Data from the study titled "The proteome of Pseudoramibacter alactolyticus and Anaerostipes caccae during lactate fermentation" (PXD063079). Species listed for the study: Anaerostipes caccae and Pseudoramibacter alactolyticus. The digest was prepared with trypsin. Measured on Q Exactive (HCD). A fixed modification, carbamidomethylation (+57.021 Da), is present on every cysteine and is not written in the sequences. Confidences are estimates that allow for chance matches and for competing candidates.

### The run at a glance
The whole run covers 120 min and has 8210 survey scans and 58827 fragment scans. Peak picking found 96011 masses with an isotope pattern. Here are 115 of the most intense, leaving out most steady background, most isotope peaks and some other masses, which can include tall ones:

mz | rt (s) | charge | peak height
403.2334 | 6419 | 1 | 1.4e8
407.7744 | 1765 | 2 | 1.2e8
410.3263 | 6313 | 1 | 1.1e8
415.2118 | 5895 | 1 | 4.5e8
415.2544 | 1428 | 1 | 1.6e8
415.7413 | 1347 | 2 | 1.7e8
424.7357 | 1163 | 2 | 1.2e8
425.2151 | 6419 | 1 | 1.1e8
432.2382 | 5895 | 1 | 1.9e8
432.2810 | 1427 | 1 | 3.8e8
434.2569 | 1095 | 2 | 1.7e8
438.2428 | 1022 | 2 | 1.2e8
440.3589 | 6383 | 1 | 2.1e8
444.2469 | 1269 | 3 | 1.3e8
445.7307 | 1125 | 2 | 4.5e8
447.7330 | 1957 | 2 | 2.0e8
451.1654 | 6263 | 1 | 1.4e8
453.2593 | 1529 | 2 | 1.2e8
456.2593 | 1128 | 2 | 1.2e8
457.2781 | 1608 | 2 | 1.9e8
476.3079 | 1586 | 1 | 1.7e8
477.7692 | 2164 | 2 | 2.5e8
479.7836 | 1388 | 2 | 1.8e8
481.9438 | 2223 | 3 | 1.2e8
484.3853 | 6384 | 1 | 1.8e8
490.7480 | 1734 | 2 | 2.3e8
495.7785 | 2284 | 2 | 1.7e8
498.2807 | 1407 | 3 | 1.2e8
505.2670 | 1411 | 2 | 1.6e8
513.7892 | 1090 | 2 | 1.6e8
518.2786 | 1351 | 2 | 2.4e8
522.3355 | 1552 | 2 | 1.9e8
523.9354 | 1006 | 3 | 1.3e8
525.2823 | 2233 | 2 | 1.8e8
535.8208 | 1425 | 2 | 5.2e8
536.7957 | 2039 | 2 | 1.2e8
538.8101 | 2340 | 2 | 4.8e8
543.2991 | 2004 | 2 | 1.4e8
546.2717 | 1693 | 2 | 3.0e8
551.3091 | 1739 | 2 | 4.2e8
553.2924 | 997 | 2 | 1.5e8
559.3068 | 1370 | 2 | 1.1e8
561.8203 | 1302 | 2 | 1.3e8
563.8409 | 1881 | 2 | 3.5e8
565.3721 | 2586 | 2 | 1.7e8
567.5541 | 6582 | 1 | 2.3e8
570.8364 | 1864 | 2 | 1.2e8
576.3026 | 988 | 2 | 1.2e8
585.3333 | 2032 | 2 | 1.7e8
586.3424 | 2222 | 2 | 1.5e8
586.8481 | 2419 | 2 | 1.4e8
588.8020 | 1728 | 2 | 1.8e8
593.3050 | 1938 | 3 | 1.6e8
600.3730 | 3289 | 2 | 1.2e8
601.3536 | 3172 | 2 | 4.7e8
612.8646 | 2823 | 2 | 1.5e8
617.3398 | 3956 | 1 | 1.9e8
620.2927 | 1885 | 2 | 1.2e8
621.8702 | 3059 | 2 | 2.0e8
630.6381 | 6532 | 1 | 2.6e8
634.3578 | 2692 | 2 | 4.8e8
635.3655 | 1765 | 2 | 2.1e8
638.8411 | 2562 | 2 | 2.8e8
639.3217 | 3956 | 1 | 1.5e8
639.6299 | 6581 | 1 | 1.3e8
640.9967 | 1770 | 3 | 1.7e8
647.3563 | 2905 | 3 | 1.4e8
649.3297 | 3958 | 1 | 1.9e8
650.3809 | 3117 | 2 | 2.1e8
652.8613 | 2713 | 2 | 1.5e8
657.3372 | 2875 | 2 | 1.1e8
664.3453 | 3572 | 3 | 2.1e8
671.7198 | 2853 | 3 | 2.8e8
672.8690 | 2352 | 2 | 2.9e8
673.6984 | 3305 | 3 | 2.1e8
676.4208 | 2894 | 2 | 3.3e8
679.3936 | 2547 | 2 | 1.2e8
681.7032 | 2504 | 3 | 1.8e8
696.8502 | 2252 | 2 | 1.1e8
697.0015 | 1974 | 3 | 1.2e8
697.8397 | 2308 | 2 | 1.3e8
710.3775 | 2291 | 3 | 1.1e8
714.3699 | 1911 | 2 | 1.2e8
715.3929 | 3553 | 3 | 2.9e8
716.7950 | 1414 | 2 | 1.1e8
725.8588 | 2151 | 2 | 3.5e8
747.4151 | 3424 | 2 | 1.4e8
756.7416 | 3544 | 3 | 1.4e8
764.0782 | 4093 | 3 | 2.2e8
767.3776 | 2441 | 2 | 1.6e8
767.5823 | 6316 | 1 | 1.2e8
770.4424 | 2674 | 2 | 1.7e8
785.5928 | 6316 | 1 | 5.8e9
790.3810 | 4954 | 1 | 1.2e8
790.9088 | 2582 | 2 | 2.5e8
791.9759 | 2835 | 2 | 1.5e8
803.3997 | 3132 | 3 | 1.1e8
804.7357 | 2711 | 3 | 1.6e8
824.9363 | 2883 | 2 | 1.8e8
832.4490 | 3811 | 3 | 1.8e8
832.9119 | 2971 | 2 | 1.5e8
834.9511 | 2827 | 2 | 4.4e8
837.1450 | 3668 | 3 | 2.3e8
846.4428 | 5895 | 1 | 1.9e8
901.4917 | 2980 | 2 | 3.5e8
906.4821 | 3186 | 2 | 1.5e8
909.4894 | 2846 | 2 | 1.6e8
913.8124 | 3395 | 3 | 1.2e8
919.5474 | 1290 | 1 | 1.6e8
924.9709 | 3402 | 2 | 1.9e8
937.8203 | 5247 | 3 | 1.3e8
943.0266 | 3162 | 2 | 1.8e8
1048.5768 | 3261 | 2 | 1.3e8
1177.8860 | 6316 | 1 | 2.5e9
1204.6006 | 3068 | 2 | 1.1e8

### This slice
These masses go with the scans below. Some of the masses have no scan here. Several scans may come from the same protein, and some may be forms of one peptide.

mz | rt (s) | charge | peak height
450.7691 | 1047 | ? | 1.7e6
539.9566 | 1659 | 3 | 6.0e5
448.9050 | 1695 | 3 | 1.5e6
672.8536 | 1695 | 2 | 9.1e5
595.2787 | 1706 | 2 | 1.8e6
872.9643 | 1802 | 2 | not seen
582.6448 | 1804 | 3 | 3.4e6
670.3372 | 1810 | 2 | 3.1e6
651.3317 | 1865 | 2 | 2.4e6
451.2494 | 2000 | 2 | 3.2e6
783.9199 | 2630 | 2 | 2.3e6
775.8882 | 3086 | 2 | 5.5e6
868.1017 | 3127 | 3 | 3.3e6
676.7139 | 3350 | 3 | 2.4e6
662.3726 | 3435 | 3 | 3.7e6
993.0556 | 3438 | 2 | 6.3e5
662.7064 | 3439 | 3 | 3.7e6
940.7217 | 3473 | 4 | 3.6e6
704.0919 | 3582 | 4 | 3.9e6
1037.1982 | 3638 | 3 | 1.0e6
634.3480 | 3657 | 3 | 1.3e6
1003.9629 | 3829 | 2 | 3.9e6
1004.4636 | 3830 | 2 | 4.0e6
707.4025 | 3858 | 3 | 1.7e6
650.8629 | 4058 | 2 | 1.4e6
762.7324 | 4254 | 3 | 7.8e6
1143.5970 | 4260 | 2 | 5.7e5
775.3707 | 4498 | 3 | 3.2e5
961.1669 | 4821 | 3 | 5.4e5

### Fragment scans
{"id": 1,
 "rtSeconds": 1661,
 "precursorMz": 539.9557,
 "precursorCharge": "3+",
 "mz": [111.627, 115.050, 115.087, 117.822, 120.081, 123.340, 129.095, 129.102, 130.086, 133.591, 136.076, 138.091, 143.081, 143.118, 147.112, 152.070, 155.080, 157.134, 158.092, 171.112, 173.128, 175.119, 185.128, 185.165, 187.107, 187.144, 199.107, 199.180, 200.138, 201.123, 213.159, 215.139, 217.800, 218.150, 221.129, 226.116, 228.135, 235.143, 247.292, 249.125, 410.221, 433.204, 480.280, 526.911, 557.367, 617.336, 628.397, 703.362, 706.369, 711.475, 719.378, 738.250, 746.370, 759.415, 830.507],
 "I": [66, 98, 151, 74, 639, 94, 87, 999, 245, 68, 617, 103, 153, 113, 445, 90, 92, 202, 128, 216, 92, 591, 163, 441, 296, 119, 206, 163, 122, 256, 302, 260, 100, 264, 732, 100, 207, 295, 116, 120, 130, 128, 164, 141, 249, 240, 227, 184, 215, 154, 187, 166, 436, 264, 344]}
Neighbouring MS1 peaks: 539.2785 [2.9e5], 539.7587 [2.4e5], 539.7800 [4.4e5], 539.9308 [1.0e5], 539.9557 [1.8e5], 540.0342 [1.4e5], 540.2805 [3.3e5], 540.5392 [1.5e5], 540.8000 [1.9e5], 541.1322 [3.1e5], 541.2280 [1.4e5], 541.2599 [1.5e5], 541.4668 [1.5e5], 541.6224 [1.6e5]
Ion assignments: 129.102 (y1-H2O), 130.086 (y1-NH3), 147.112 (y1), 185.165 (a2), 201.123 (y2-NH3), 213.159 (b2), 218.150 (y2), 617.336 (y6), 703.362 (y13++), 746.370 (y7), 759.415 (b7)
Candidate: VLKGTEMLENADVAK
Certainty: very likely, 85%
Other possibilities: none

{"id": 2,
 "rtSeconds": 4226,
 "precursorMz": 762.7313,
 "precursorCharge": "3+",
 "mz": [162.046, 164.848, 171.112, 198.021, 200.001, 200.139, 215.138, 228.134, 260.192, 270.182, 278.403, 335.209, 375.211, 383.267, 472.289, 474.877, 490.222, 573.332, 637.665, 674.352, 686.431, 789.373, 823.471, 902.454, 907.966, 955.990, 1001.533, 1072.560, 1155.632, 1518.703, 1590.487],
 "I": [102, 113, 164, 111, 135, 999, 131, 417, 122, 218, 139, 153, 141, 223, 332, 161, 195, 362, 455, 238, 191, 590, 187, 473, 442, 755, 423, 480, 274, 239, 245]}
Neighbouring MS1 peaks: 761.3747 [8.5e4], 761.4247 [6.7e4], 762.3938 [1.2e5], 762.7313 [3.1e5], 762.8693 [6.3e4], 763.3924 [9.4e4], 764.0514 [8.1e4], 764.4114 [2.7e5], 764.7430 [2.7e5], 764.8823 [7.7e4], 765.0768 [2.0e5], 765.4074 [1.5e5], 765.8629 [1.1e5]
Ion assignments: 200.139 (a2), 228.134 (b2), 472.289 (y4), 573.332 (y5), 637.665 (y17+++), 686.431 (y6), 823.471 (y7), 955.990 (b17++), 1155.632 (y10)
Candidate: NIFPPADDIFNAFHLTPLSR as its M+1 isotope
Certainty: very likely, 90%
Other possibilities: none

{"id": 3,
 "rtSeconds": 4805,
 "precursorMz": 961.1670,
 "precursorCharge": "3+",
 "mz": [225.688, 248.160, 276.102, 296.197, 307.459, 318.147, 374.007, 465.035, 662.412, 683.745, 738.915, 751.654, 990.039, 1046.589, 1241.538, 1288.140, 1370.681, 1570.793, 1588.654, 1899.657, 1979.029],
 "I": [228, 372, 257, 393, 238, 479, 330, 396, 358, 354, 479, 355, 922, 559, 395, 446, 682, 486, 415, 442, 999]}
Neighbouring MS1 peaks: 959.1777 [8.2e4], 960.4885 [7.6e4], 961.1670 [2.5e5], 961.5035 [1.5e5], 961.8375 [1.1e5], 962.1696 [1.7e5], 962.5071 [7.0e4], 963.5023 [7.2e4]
Ion assignments: 248.160 (y2), 276.102 (int. AGM[Oxidation]), 296.197 (int. PVV), 318.147 (int. GM[Oxidation]I), 990.039 (y17++), 1046.589 (y18++), 1370.681 (y11), 1570.793 (y13)
Candidate: TANDAGM[Oxidation]IIPVVITVFQDHSFTFITK
Certainty: toss-up, 60%
Other possibilities: none

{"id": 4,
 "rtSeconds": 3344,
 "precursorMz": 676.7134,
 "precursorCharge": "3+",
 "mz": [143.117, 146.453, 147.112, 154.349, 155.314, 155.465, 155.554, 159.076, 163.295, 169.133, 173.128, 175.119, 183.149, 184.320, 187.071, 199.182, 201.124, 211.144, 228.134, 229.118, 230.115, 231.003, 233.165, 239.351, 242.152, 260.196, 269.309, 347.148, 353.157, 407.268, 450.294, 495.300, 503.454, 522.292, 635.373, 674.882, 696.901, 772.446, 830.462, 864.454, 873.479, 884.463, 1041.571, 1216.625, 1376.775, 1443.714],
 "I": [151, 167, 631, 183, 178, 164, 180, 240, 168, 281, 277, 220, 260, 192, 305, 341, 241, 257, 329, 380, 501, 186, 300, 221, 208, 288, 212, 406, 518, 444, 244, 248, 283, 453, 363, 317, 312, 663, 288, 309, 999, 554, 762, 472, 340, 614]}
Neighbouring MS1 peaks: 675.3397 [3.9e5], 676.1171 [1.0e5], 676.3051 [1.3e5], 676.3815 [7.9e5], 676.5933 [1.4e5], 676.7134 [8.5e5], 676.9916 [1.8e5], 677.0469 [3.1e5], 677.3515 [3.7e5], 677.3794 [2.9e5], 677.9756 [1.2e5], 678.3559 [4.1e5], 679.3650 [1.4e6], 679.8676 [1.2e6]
Ion assignments: 147.112 (y1), 230.115 (int. GAT), 242.152 (int. LGA), 260.196 (y2), 407.268 (y3), 522.292 (y4), 635.373 (y5), 772.446 (y6), 873.479 (y7), 884.463 (b16++), 1041.571 (b10), 1216.625 (y10)
Candidate: KLGATINLDDITHIDFLK as its M+1 isotope
Certainty: near certain, 99%
Other possibilities: none

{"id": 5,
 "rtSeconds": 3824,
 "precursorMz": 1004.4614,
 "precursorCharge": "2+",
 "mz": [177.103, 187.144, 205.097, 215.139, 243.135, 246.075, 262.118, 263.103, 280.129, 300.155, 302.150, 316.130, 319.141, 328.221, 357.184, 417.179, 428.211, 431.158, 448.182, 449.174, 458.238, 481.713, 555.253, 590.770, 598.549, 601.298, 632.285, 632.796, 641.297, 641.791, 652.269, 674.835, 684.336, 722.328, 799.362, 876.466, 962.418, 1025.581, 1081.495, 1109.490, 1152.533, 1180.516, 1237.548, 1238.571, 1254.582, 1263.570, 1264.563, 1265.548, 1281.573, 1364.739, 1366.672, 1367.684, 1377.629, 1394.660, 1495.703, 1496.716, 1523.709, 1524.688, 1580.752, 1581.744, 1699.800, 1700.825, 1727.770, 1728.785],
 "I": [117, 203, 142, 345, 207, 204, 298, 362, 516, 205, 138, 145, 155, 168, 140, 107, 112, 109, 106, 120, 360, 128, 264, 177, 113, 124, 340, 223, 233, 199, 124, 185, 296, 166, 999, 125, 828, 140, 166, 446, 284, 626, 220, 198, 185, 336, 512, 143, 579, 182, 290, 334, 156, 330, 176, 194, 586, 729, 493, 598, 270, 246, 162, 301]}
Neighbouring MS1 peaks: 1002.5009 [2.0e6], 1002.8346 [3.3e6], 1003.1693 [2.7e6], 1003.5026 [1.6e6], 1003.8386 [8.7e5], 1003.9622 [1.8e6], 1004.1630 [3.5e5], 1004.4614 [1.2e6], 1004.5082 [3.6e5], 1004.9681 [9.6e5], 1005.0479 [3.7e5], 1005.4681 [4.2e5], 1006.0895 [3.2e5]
Ion assignments: 177.103 (int. GF-CO), 187.144 (int. TI-CO), 205.097 (int. GF), 215.139 (int. TI), 243.135 (int. IE), 262.118 (y2-H2O), 263.103 (y2-NH3), 280.129 (y2), 300.155 (int. IEG), 319.141 (int. GFN), 357.184 (b3), 448.182 (int. EGFN), 458.238 (b4), 481.713 (b8++), 555.253 (b9++), 590.770 (b10++), 632.285 (b11-H2O++), 641.297 (b11++), 684.336 (b6), 799.362 (b7), 962.418 (b8), 1081.495 (a9), 1109.490 (b9), 1152.533 (a10), 1180.516 (b10), 1263.570 (b11-H2O), 1264.563 (b11-NH3), 1281.573 (b11), 1366.672 (a12), 1367.684 (a12 13C), 1377.629 (b12-NH3), 1394.660 (b12), 1495.703 (a13), 1496.716 (a13 13C), 1523.709 (b13), 1580.752 (b14), 1581.744 (b14 13C), 1699.800 (a15), 1727.770 (b15), 1728.785 (b15 13C)
Candidate: RAETPEDYFATIEGFNF as its M+1 isotope
Certainty: near certain, 99%
Other possibilities: none

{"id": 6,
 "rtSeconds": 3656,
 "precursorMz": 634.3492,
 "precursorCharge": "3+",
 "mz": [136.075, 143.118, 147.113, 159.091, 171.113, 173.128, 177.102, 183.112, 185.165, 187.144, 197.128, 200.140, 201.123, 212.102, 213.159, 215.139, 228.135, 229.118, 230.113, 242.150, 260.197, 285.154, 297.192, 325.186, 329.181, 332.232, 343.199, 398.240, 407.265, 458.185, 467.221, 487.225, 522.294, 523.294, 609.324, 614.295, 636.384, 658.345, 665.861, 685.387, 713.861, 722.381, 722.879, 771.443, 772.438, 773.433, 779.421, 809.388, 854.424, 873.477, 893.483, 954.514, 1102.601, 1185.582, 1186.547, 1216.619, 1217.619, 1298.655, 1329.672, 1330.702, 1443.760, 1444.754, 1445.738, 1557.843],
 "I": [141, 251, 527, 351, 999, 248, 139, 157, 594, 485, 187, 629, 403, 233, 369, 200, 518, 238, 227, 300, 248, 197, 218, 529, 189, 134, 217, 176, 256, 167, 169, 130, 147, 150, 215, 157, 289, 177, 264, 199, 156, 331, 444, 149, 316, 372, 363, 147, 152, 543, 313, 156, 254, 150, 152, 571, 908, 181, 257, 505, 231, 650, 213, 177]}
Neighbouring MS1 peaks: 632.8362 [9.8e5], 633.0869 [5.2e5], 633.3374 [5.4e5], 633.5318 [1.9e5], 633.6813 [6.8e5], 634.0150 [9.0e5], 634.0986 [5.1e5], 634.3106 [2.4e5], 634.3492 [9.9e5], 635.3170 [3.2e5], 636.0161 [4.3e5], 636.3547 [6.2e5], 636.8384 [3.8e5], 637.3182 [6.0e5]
Ion assignments: 143.118 (a2), 147.113 (y1), 171.113 (b2), 212.102 (int. GAT-H2O), 230.113 (int. GAT), 242.150 (b3), 260.197 (y2), 325.186 (b4-H2O), 329.181 (int. TIN), 343.199 (b4), 407.265 (y3), 522.294 (y4), 523.294 (y4 13C), 713.861 (y12-NH3++), 722.381 (y12++), 722.879 (y12++ 13C), 772.438 (y6), 873.477 (y7), 893.483 (y16++), 1216.619 (y10), 1217.619 (y10 13C), 1443.760 (y12), 1444.754 (y12 13C)
Candidate: LGATINLDDITHIDFLK as its M+2 isotope
Certainty: near certain, 98%
Other possibilities: none

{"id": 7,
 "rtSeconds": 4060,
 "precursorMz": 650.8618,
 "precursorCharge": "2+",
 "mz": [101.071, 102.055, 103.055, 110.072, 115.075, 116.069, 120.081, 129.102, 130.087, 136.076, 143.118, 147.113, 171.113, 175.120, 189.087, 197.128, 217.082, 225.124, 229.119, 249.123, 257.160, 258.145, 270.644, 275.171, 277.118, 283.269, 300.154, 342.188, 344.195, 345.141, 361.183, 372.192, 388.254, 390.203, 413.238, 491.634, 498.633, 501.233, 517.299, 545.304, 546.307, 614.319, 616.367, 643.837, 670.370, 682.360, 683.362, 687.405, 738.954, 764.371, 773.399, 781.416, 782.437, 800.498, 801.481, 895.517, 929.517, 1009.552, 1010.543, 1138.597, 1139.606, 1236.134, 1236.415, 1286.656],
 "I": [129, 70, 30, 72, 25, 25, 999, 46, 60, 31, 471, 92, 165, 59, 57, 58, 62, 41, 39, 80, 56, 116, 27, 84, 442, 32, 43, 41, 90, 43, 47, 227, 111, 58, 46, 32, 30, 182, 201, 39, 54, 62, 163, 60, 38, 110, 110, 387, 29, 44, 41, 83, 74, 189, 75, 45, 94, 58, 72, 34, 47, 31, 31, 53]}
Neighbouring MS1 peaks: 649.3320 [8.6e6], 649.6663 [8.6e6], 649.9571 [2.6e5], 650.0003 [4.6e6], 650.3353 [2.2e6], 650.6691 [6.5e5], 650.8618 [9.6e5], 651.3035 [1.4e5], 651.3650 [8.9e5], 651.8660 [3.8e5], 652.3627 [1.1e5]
Ion assignments: 101.071 (Q immonium), 102.055 (E immonium), 120.081 (F immonium), 129.102 (y1-H2O), 130.087 (y1-NH3), 143.118 (int. AV-CO), 147.113 (y1), 171.113 (int. AV), 197.128 (a2), 225.124 (b2), 229.119 (int. VE), 249.123 (int. FE-CO), 257.160 (y2-H2O), 258.145 (y2-NH3), 275.171 (y2), 277.118 (int. FE), 300.154 (int. AVE), 344.195 (a3), 372.192 (b3), 388.254 (y3), 390.203 (int. LFE), 413.238 (int. ELAV), 501.233 (b4), 517.299 (y4), 614.319 (b5), 616.367 (y5), 670.370 (y6-NH3), 687.405 (y6), 800.498 (y7)
Candidate: [Gln->pyro-Glu]-QLFELAVELQK
Certainty: near certain, 99%
Other possibilities: none

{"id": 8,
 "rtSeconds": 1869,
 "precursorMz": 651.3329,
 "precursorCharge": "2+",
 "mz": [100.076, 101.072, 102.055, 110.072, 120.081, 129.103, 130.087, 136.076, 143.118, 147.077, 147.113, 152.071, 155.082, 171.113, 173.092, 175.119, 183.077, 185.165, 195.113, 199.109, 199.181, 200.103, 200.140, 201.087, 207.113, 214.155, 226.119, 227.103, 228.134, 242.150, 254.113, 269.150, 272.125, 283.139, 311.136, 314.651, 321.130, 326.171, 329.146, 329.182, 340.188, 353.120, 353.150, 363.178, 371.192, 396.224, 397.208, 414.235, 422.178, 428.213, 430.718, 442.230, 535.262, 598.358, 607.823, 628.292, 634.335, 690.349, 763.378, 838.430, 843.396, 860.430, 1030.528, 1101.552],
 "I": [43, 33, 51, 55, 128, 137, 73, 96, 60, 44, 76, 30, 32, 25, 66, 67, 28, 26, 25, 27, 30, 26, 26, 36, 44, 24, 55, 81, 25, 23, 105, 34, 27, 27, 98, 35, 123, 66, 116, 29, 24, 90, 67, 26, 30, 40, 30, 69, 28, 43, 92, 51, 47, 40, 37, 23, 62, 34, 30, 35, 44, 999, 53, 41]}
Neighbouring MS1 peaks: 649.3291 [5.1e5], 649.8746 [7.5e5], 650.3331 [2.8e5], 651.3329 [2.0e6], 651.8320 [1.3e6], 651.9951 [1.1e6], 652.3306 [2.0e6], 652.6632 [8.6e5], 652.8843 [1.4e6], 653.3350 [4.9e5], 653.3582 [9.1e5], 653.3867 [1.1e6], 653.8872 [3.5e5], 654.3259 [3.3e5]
Ion assignments: 102.055 (a1), 143.118 (int. GI-CO), 171.113 (int. GI), 173.092 (a2), 175.119 (y1), 183.077 (b2-H2O), 199.109 (int. PE-CO), 200.103 (int. AAG), 201.087 (b2), 227.103 (int. PE), 242.150 (int. AGI), 254.113 (b3-H2O), 272.125 (b3), 311.136 (b4-H2O), 326.171 (int. PEV), 329.146 (b4), 340.188 (int. IPE), 397.208 (int. GIPE), 414.235 (a5), 422.178 (y3), 430.718 (y7++), 442.230 (b5), 535.262 (y4), 634.335 (y5), 763.378 (y6), 843.396 (y7-NH3), 860.430 (y7), 1030.528 (y9)
Candidate: EAAGIPEVISCR
Certainty: near certain, 99%
Other possibilities: none

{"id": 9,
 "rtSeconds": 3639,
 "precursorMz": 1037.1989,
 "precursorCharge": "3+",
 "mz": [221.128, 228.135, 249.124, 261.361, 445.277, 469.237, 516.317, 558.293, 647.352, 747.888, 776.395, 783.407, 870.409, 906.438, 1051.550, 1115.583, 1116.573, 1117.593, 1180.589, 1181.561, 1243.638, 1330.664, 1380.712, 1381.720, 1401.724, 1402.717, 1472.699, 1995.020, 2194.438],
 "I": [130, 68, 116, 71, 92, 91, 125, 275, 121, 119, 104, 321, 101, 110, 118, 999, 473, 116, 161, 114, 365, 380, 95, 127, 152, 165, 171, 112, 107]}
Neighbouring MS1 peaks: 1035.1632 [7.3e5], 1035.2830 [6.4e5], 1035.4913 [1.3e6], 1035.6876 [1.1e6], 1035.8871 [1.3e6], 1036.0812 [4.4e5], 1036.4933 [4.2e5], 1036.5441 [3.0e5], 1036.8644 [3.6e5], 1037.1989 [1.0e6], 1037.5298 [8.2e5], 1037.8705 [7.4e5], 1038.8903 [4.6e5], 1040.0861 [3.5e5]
Ion assignments: 221.128 (a2), 228.135 (int. LN), 249.124 (b2), 445.277 (y5), 516.317 (y6), 558.293 (y11++), 647.352 (b6), 747.888 (b14++), 776.395 (y8), 783.407 (b15++), 1051.550 (b10), 1115.583 (y11), 1180.589 (b11), 1243.638 (y13), 1330.664 (y14), 1380.712 (b13), 1381.720 (b13 13C), 1401.724 (y15), 1402.717 (y15 13C)
Candidate: TFIDGIHPAVESLNAAAASGAPLEEMAAGAVK as its M+1 isotope
Certainty: very likely, 90%
Other possibilities: none

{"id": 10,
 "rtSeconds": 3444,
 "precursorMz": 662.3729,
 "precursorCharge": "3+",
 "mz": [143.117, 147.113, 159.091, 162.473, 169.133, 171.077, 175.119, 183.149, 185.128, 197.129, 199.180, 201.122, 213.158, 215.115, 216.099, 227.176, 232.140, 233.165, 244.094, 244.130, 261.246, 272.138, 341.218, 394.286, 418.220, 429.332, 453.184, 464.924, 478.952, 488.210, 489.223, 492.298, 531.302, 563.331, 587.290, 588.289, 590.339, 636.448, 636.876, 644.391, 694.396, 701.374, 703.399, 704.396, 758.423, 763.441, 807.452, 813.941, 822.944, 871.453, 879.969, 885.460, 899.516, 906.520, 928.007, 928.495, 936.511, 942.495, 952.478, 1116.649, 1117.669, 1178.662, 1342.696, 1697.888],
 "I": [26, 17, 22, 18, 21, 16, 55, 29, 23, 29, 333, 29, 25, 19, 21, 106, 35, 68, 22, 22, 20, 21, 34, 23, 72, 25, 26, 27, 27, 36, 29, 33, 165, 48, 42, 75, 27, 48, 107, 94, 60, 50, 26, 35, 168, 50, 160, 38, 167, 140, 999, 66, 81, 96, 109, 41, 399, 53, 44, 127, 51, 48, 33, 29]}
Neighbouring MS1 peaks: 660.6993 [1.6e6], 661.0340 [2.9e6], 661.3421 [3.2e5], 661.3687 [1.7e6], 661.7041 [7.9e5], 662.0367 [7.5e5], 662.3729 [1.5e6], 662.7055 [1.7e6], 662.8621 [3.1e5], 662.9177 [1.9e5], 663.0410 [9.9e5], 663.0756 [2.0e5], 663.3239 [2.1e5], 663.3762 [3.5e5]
Ion assignments: 159.091 (W immonium), 175.119 (y1), 199.180 (a2), 213.158 (int. IV), 215.115 (y2-NH3), 216.099 (int. NE-CO), 227.176 (b2), 232.140 (y2), 244.094 (int. NE), 272.138 (int. DR), 341.218 (b3), 418.220 (y3), 531.302 (y4), 636.876 (y10++), 644.391 (y5), 694.396 (y11++), 758.423 (y12++), 807.452 (y6), 813.941 (y13-H2O++), 822.944 (y13++), 871.453 (y14-NH3++), 879.969 (y14++), 906.520 (y7), 936.511 (y15++), 1116.649 (y9), 1178.662 (b10)
Candidate: ILNEQDRPIVYLLWGR
Certainty: near certain, 99%
Other possibilities: none

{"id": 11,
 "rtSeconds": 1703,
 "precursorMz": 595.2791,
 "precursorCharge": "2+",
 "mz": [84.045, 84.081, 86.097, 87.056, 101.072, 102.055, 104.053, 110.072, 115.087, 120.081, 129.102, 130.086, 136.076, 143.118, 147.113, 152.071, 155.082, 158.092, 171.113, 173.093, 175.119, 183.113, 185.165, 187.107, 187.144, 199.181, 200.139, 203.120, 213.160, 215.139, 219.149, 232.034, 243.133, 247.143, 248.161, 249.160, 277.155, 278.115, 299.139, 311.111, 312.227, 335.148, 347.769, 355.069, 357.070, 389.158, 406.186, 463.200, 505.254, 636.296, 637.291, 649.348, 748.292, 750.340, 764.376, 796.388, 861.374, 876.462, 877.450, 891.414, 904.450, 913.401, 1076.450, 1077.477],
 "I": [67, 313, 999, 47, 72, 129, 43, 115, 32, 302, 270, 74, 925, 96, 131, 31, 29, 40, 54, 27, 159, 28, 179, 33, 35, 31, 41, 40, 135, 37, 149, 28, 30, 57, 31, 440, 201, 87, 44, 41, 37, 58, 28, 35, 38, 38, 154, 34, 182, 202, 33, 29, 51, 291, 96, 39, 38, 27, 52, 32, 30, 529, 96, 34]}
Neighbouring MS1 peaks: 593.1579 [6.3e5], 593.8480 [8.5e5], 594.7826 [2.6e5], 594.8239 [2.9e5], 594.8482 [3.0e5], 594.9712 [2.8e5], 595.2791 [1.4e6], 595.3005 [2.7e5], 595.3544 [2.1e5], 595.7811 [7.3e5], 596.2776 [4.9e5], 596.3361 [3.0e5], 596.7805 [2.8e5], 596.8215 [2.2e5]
Ion assignments: 86.097 (L/I immonium), 87.056 (N immonium), 104.053 (M immonium), 136.076 (Y immonium), 143.118 (int. VA-CO), 158.092 (y1-NH3), 171.113 (int. VA), 175.119 (y1), 249.160 (a2), 277.155 (b2), 278.115 (int. YN), 335.148 (y2), 389.158 (y3-NH3), 406.186 (y3), 505.254 (y4), 636.296 (y5), 750.340 (y6), 913.401 (y7)
Candidate: LYYNMVACR
Certainty: near certain, 99%
Other possibilities: none

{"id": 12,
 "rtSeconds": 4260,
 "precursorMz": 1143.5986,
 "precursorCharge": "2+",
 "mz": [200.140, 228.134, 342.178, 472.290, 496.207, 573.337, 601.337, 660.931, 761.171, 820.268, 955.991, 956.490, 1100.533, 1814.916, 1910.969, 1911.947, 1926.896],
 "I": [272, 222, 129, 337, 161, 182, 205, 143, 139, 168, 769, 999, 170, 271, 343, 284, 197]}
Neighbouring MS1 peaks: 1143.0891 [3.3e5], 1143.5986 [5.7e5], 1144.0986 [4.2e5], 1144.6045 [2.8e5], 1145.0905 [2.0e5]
Ion assignments: 200.140 (a2), 228.134 (b2), 472.290 (y4), 496.207 (int. PPADD), 573.337 (y5), 955.991 (b17++), 956.490 (b17++ 13C), 1910.969 (b17)
Candidate: NIFPPADDIFNAFHLTPLSR as its M+1 isotope
Certainty: toss-up, 55%
Other possibilities: none

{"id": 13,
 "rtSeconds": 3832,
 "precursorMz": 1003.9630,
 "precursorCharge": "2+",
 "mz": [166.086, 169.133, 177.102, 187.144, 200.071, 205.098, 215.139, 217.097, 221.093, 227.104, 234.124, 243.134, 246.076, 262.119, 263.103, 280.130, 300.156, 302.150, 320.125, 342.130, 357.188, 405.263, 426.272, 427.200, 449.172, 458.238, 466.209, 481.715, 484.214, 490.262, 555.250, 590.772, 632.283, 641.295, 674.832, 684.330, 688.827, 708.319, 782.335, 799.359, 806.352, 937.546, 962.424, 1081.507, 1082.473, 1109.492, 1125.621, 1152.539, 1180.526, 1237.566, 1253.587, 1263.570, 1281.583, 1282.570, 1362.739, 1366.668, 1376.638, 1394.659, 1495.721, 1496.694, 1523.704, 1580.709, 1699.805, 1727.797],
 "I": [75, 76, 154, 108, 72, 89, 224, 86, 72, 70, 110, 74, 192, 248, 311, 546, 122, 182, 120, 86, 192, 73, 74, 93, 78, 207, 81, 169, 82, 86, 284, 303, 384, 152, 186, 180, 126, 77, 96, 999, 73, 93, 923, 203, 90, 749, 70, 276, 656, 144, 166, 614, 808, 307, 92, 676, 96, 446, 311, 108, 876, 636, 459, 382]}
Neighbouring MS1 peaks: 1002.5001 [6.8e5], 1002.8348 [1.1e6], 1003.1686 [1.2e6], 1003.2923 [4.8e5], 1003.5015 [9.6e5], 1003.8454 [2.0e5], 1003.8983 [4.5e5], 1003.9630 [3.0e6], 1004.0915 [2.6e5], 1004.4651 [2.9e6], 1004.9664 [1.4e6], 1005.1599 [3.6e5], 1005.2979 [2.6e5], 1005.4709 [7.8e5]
Ion assignments: 166.086 (y1), 177.102 (int. GF-CO), 187.144 (int. TI-CO), 205.098 (int. GF), 215.139 (int. TI), 227.104 (int. PE), 243.134 (int. IE), 262.119 (y2-H2O), 263.103 (y2-NH3), 280.130 (y2), 300.156 (int. IEG), 342.130 (int. PED), 357.188 (b3), 427.200 (y3), 458.238 (b4), 466.209 (y4-H2O), 481.715 (b8++), 484.214 (y4), 555.250 (b9++), 590.772 (b10++), 632.283 (b11-H2O++), 641.295 (b11++), 684.330 (b6), 688.827 (b12-H2O++), 782.335 (b7-NH3), 799.359 (b7), 962.424 (b8), 1109.492 (b9), 1152.539 (a10), 1180.526 (b10), 1253.587 (a11), 1263.570 (b11-H2O), 1281.583 (b11), 1366.668 (a12), 1376.638 (b12-H2O), 1394.659 (b12), 1523.704 (b13), 1580.709 (b14), 1699.805 (a15), 1727.797 (b15)
Candidate: RAETPEDYFATIEGFNF
Certainty: near certain, 99%
Other possibilities: none

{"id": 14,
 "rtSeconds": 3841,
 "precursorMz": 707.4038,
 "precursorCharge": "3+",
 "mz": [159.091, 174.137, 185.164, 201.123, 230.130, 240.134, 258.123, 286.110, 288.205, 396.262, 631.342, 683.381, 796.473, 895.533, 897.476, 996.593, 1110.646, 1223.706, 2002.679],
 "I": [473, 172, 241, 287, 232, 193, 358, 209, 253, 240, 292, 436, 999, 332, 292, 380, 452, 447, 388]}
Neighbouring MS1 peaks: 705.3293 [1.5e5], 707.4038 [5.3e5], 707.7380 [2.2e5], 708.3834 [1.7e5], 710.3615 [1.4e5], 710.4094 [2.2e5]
Ion assignments: 159.091 (W immonium), 201.123 (int. TV), 230.130 (a2), 258.123 (b2), 683.381 (y6), 796.473 (y7), 895.533 (y8), 897.476 (b8), 996.593 (y9), 1223.706 (y11)
Candidate: WAEQGVLLLNTVLTVQAHK
Certainty: very likely, 90%
Other possibilities: none

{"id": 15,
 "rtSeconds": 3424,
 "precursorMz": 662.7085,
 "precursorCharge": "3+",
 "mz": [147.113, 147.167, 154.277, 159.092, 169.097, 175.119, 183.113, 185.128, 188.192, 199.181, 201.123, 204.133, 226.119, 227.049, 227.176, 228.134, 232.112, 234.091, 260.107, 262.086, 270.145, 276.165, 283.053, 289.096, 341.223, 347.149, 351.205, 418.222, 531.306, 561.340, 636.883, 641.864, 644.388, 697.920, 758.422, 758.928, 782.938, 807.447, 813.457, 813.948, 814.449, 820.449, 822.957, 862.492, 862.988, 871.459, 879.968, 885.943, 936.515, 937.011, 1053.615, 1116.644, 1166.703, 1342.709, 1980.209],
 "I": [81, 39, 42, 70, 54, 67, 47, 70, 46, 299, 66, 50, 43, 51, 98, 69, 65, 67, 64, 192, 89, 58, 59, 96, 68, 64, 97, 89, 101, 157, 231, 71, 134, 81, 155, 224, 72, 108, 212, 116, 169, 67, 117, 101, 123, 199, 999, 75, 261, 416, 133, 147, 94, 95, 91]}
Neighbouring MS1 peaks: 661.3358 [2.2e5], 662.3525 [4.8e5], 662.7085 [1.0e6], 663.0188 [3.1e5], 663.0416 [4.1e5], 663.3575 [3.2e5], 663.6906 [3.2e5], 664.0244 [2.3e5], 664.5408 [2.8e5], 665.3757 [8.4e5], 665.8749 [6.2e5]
Ion assignments: 159.092 (W immonium), 175.119 (y1), 199.181 (a2), 227.176 (b2), 228.134 (int. LN), 341.223 (b3), 418.222 (y3), 531.306 (y4), 636.883 (y10++), 644.388 (y5), 758.422 (y12++), 758.928 (y12++ 13C), 807.447 (y6), 813.948 (y13-H2O++), 814.449 (y13-NH3++), 822.957 (y13++), 871.459 (y14-NH3++), 879.968 (y14++), 936.515 (y15++), 937.011 (y15++ 13C), 1116.644 (y9)
Candidate: ILNEQDRPIVYLLWGR as its M+1 isotope
Certainty: near certain, 99%
Other possibilities: none

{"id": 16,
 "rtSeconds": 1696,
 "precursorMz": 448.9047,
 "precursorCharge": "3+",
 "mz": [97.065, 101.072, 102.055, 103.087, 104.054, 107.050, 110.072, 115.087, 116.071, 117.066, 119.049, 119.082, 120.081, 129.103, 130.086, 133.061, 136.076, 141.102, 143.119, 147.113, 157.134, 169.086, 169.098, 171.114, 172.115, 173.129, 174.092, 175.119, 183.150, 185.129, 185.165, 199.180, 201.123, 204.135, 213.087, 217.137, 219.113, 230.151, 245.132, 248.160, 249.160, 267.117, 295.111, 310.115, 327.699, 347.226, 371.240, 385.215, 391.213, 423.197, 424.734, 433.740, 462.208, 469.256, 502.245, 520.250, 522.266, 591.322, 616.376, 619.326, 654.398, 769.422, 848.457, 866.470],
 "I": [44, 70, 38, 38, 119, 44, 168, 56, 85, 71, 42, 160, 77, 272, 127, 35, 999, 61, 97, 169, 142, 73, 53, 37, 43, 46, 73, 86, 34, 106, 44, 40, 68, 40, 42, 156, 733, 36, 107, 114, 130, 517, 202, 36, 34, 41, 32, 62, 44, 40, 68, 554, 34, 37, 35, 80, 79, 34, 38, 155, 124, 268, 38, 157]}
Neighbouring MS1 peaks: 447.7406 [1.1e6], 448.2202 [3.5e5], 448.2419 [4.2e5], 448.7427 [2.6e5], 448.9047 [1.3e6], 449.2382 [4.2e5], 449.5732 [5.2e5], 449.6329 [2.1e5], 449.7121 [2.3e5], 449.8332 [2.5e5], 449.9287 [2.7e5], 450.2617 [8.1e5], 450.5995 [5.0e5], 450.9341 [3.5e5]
Ion assignments: 104.054 (M immonium), 110.072 (H immonium), 116.071 (y2-NH3++), 129.103 (y1-H2O), 130.086 (y1-NH3), 136.076 (Y immonium), 141.102 (int. AP-CO), 147.113 (y1), 157.134 (int. LA-CO), 169.098 (int. AP), 173.129 (int. VT-CO), 185.129 (int. LA), 201.123 (int. VT), 213.087 (int. PN[Deamidated]), 217.137 (int. ML-CO), 230.151 (y2-H2O), 245.132 (int. ML), 248.160 (y2), 267.117 (a2), 295.111 (b2), 310.115 (int. N[Deamidated]GH), 327.699 (y6++), 347.226 (y3), 385.215 (y7++), 423.197 (int. N[Deamidated]GHL), 424.734 (y8-H2O++), 433.740 (y8++), 469.256 (y9++), 520.250 (int. PN[Deamidated]GHL), 591.322 (y11++), 654.398 (y6), 769.422 (y7), 848.457 (y8-H2O), 866.470 (y8)
Candidate: YMLAPN[Deamidated]GHLVTK
Certainty: near certain, 99%
Other possibilities: none

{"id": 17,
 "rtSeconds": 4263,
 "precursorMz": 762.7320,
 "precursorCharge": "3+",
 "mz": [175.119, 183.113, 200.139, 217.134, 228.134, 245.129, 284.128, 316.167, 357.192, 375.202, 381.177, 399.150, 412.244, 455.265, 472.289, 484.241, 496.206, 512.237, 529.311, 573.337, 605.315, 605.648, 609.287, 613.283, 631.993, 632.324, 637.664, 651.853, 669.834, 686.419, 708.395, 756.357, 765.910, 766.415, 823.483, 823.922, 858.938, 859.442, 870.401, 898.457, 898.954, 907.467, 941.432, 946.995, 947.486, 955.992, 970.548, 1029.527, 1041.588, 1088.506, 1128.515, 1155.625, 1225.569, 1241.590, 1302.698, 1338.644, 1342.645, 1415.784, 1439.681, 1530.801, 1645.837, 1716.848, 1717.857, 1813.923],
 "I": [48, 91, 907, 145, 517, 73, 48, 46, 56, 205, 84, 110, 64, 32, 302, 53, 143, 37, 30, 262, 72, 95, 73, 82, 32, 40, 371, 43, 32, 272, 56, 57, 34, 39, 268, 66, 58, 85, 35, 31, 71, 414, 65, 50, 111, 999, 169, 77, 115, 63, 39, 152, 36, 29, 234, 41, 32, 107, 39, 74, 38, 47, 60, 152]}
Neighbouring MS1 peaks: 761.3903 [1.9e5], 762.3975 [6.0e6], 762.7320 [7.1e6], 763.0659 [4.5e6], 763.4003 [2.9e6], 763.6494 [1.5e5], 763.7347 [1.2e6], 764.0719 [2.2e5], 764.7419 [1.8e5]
Ion assignments: 175.119 (y1), 200.139 (a2), 217.134 (int. FP-CO), 228.134 (b2), 245.129 (int. FP), 357.192 (b3-H2O), 375.202 (b3), 381.177 (int. PPAD), 399.150 (int. PADD), 412.244 (y7++), 455.265 (y4-NH3), 472.289 (y4), 496.206 (int. PPADD), 512.237 (int. PADDI), 573.337 (y5), 609.287 (int. PPADDI), 637.664 (y17+++), 651.853 (y11++), 686.419 (y6), 708.395 (y12++), 765.910 (y13++), 766.415 (y13++ 13C), 823.483 (y7), 858.938 (y15++), 859.442 (y15++ 13C), 870.401 (b8), 946.995 (y17-H2O++), 947.486 (y17-NH3++), 970.548 (y8), 1029.527 (y18++), 1041.588 (y9), 1155.625 (y10), 1302.698 (y11), 1415.784 (y12), 1530.801 (y13), 1645.837 (y14)
Candidate: NIFPPADDIFNAFHLTPLSR as its M+1 isotope
Certainty: near certain, 99%
Other possibilities: none

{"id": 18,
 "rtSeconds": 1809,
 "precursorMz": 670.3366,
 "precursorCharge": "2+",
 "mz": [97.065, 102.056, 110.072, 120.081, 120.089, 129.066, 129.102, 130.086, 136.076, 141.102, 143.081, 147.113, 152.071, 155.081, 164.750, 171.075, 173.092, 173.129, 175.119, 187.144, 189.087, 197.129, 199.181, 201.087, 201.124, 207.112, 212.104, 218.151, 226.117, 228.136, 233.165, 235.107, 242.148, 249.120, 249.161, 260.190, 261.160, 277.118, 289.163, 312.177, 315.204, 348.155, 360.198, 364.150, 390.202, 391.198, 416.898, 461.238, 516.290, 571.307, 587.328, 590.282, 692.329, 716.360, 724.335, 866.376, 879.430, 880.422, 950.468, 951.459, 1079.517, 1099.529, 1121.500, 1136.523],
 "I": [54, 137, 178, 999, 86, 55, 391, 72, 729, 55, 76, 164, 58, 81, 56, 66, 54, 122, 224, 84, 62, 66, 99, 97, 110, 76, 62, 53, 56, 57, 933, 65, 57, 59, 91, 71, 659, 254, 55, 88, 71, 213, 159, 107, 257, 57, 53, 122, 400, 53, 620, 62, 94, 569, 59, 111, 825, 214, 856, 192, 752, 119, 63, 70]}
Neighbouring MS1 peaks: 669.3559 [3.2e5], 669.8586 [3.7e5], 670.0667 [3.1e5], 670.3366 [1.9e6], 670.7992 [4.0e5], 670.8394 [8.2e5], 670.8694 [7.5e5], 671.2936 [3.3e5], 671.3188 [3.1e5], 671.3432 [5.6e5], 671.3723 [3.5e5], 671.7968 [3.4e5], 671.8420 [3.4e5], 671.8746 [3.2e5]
Ion assignments: 102.056 (E immonium), 120.081 (F immonium), 129.066 (int. AG), 136.076 (Y immonium), 173.092 (int. EA-CO), 175.119 (y1), 201.087 (int. EA), 207.112 (int. AY-CO), 228.136 (int. AGV), 233.165 (a2), 235.107 (int. AY), 261.160 (b2), 277.118 (int. FE), 289.163 (y2), 348.155 (int. FEA), 360.198 (y3), 364.150 (int. EAY), 390.202 (b3), 461.238 (b4), 516.290 (y5), 587.328 (y6), 716.360 (y7), 879.430 (y8), 950.468 (y9), 1079.517 (y10)
Candidate: LFEAYEAGVANR
Certainty: near certain, 99%
Other possibilities: none

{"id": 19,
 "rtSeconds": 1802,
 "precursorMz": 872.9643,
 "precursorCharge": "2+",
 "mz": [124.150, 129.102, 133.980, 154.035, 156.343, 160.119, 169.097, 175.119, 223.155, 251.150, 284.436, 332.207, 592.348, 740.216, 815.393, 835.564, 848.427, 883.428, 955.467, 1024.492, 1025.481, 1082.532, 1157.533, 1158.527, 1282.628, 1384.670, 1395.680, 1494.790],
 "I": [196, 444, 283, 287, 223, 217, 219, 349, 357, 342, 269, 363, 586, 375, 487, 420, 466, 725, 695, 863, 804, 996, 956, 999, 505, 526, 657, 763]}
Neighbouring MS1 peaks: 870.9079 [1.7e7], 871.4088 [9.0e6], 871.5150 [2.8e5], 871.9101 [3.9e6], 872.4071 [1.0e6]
Ion assignments: 175.119 (y1), 223.155 (a2), 251.150 (b2), 332.207 (b3-H2O), 592.348 (b5), 848.427 (y8), 1082.532 (y10), 1282.628 (y12), 1395.680 (y13), 1494.790 (y14)
Candidate: HLVLEAPHPSPFSASR
Certainty: very likely, 90%
Other possibilities: none

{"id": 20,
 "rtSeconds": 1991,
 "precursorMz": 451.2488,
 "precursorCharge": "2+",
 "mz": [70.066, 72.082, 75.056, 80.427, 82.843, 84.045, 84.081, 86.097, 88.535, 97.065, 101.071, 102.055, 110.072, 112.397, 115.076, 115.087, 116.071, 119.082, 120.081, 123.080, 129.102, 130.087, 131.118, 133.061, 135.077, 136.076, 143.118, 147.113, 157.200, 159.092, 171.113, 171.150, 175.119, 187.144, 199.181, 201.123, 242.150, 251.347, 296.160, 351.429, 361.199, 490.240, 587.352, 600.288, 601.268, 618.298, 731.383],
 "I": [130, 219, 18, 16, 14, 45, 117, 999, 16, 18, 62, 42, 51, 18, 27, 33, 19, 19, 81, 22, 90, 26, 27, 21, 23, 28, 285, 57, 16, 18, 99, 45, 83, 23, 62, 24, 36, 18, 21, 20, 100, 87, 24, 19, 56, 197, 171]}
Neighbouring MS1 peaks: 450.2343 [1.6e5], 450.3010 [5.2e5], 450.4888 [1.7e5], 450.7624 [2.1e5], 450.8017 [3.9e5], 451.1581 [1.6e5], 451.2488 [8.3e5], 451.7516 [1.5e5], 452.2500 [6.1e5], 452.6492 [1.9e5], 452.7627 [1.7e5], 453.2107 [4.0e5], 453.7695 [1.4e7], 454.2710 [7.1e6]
Ion assignments: 84.045 (E-H2O immonium), 86.097 (L/I immonium), 101.071 (Q immonium), 102.055 (E immonium), 143.118 (a2), 159.092 (W immonium), 171.113 (b2), 175.119 (y1), 242.150 (int. LQ), 361.199 (y2), 490.240 (y3), 600.288 (y4-H2O), 601.268 (y4-NH3), 618.298 (y4), 731.383 (y5)
Candidate: GLLQEWR
Certainty: near certain, 99%
Other possibilities: none

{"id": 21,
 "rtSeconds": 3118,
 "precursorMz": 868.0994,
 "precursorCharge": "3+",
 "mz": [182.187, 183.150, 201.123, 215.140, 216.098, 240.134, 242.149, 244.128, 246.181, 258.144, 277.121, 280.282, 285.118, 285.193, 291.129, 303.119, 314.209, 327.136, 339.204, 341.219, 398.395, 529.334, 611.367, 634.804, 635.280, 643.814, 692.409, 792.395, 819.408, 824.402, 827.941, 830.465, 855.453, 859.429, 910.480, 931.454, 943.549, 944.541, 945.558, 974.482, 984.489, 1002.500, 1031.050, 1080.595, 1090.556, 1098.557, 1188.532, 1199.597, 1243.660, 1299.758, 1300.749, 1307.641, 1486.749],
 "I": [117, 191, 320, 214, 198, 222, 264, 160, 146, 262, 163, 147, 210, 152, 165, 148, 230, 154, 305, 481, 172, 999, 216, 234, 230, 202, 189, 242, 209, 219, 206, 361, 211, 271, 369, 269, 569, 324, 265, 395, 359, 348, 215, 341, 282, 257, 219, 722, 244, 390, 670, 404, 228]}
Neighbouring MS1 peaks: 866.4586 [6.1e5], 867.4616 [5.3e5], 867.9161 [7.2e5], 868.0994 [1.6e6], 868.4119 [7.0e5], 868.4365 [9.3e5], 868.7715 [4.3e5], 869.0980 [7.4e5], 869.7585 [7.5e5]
Ion assignments: 201.123 (y2-NH3), 277.121 (b2), 314.209 (y3-NH3), 529.334 (y5), 643.814 (b12-H2O++), 692.409 (y6), 792.395 (y14-NH3++), 855.453 (y7), 931.454 (b8), 984.489 (y8), 1002.500 (b9), 1098.557 (y9), 1199.597 (y10), 1486.749 (b14-H2O)
Candidate: EFGIHSFLASNTVTNEYYPTLAK
Certainty: very likely, 90%
Other possibilities: none

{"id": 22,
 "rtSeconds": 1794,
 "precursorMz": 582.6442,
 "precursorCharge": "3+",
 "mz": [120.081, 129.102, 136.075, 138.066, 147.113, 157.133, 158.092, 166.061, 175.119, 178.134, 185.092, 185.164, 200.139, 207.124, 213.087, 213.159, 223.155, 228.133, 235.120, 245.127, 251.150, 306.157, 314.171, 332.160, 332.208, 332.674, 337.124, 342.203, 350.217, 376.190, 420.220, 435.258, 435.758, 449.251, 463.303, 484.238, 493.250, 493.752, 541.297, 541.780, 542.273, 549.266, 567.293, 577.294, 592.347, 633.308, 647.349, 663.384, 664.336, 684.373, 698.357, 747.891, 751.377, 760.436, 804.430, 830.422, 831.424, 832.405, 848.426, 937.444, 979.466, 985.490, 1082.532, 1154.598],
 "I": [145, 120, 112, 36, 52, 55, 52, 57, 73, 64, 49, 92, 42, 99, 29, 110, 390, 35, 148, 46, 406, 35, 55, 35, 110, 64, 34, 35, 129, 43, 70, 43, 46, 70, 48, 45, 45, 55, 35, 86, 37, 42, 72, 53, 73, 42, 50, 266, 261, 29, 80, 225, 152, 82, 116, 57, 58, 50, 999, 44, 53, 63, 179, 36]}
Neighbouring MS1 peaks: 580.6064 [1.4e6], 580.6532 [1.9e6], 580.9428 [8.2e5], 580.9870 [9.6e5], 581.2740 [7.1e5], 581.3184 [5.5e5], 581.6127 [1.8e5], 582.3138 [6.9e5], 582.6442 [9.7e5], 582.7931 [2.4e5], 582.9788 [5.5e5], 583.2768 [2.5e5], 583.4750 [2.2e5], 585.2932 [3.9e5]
Ion assignments: 120.081 (F immonium), 158.092 (y1-NH3), 175.119 (y1), 185.092 (int. PS), 185.164 (int. LV-CO), 207.124 (int. PH-CO), 213.159 (int. LV), 223.155 (a2), 235.120 (int. PH), 245.127 (y2-NH3), 251.150 (b2), 306.157 (int. APH), 314.171 (int. LEA), 332.160 (int. SPF), 332.208 (b3-H2O), 332.674 (y6++), 342.203 (int. VLE), 350.217 (b3), 376.190 (y7++), 420.220 (y4), 449.251 (b8++), 463.303 (b4), 484.238 (y9-H2O++), 493.250 (y9++), 493.752 (y9++ 13C), 541.297 (b10++), 541.780 (y10++), 567.293 (y5), 577.294 (y11++), 592.347 (b5), 633.308 (y12-NH3++), 663.384 (b6), 664.336 (y6), 698.357 (y13++), 747.891 (y14++), 751.377 (y7), 760.436 (b7), 804.430 (y15++), 830.422 (y8-H2O), 831.424 (y8-H2O 13C), 848.426 (y8), 985.490 (y9), 1082.532 (y10)
Candidate: HLVLEAPHPSPFSASR as its M+1 isotope
Certainty: near certain, 99%
Other possibilities: none

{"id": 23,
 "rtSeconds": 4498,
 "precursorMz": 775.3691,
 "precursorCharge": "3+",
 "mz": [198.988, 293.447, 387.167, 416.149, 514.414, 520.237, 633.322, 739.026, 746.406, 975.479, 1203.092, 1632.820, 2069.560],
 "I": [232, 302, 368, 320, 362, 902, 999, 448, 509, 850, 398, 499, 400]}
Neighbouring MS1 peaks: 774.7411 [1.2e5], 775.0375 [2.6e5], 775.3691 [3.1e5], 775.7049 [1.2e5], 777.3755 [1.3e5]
Ion assignments: 387.167 (b3), 520.237 (y4), 633.322 (y5), 746.406 (y6), 975.479 (y8)
Candidate: AEWLYELEQWNDILSEER as its M+1 isotope
Certainty: very likely, 90%
Other possibilities: none

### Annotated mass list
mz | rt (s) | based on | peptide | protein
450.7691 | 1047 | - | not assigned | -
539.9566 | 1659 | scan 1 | VLKGTEMLENADVAK | DAK2 domain protein (B0MFP5)
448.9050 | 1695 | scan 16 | YMLAPN[Deamidated]GHLVTK | Diaminopimelate decarboxylase (B0MEI8)
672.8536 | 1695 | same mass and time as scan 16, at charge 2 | YMLAPN[Deamidated]GHLVTK | Diaminopimelate decarboxylase (B0MEI8)
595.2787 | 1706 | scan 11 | LYYNMVACR | SEC-C domain-containing protein (B0M955)
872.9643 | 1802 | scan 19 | HLVLEAPHPSPFSASR | ung
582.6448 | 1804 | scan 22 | HLVLEAPHPSPFSASR as its M+1 isotope | ung
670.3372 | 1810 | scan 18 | LFEAYEAGVANR | DAK2 domain protein (B0MFP5)
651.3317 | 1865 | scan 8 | EAAGIPEVISCR | Diaminopimelate decarboxylase (B0MEI8)
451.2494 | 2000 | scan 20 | GLLQEWR | SEC-C domain-containing protein (B0M955)
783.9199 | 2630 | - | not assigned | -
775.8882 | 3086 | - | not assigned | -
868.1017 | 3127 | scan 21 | EFGIHSFLASNTVTNEYYPTLAK | Diaminopimelate decarboxylase (B0MEI8)
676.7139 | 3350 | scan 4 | KLGATINLDDITHIDFLK as its M+1 isotope | Diaminopimelate decarboxylase (B0MEI8)
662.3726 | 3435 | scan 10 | ILNEQDRPIVYLLWGR | ung
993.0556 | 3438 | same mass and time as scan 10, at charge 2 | ILNEQDRPIVYLLWGR | ung
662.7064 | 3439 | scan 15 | ILNEQDRPIVYLLWGR as its M+1 isotope | ung
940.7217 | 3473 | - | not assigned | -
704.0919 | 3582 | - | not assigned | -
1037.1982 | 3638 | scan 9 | TFIDGIHPAVESLNAAAASGAPLEEMAAGAVK as its M+1 isotope | DAK2 domain protein (B0MFP5)
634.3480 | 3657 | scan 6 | LGATINLDDITHIDFLK as its M+2 isotope | Diaminopimelate decarboxylase (B0MEI8)
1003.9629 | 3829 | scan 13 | RAETPEDYFATIEGFNF | Diaminopimelate decarboxylase (B0MEI8)
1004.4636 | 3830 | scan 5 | RAETPEDYFATIEGFNF as its M+1 isotope | Diaminopimelate decarboxylase (B0MEI8)
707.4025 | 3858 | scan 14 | WAEQGVLLLNTVLTVQAHK | ung
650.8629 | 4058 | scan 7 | [Gln->pyro-Glu]-QLFELAVELQK | Diaminopimelate decarboxylase (B0MEI8)
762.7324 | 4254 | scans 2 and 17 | NIFPPADDIFNAFHLTPLSR as its M+1 isotope | ung
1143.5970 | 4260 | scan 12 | NIFPPADDIFNAFHLTPLSR as its M+1 isotope (uncertain) | ung, if the peptide is right
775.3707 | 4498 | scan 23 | AEWLYELEQWNDILSEER as its M+1 isotope | SEC-C domain-containing protein (B0M955)
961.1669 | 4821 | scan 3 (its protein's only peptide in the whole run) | TANDAGM[Oxidation]IIPVVITVFQDHSFTFITK (uncertain) | rplK, if the peptide is right (rests on one peptide)

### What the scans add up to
- Scans 1, 9 and 18: 3 peptides of DAK2 domain protein (ANACAC_02144, B0MFP5, Anaerostipes caccae). These scans cover residues 92-118 and 127-158 of its 207 residues.
- Scans 2, 10, 14, 15, 17, 19 and 22: 4 peptides of Uracil-DNA glycosylase (ung, B0MIJ6, Anaerostipes caccae). These scans cover residues 36-55, 113-131, 150-165 and 179-194 of its 224 residues. Scan 12 may belong here too.
- Scans 4, 5, 6, 7, 8, 13, 16 and 21: 7 peptides of Diaminopimelate decarboxylase (ANACAC_01983, B0MEI8, Anaerostipes caccae). These scans cover residues 111-140, 183-216, 276-287 and 400-416 of its 416 residues.
- Scans 11, 20 and 23: 3 peptides of SEC-C domain-containing protein (ANACAC_00082, B0M955, Anaerostipes caccae). These scans cover residues 2-8 and 100-126 of its 168 residues.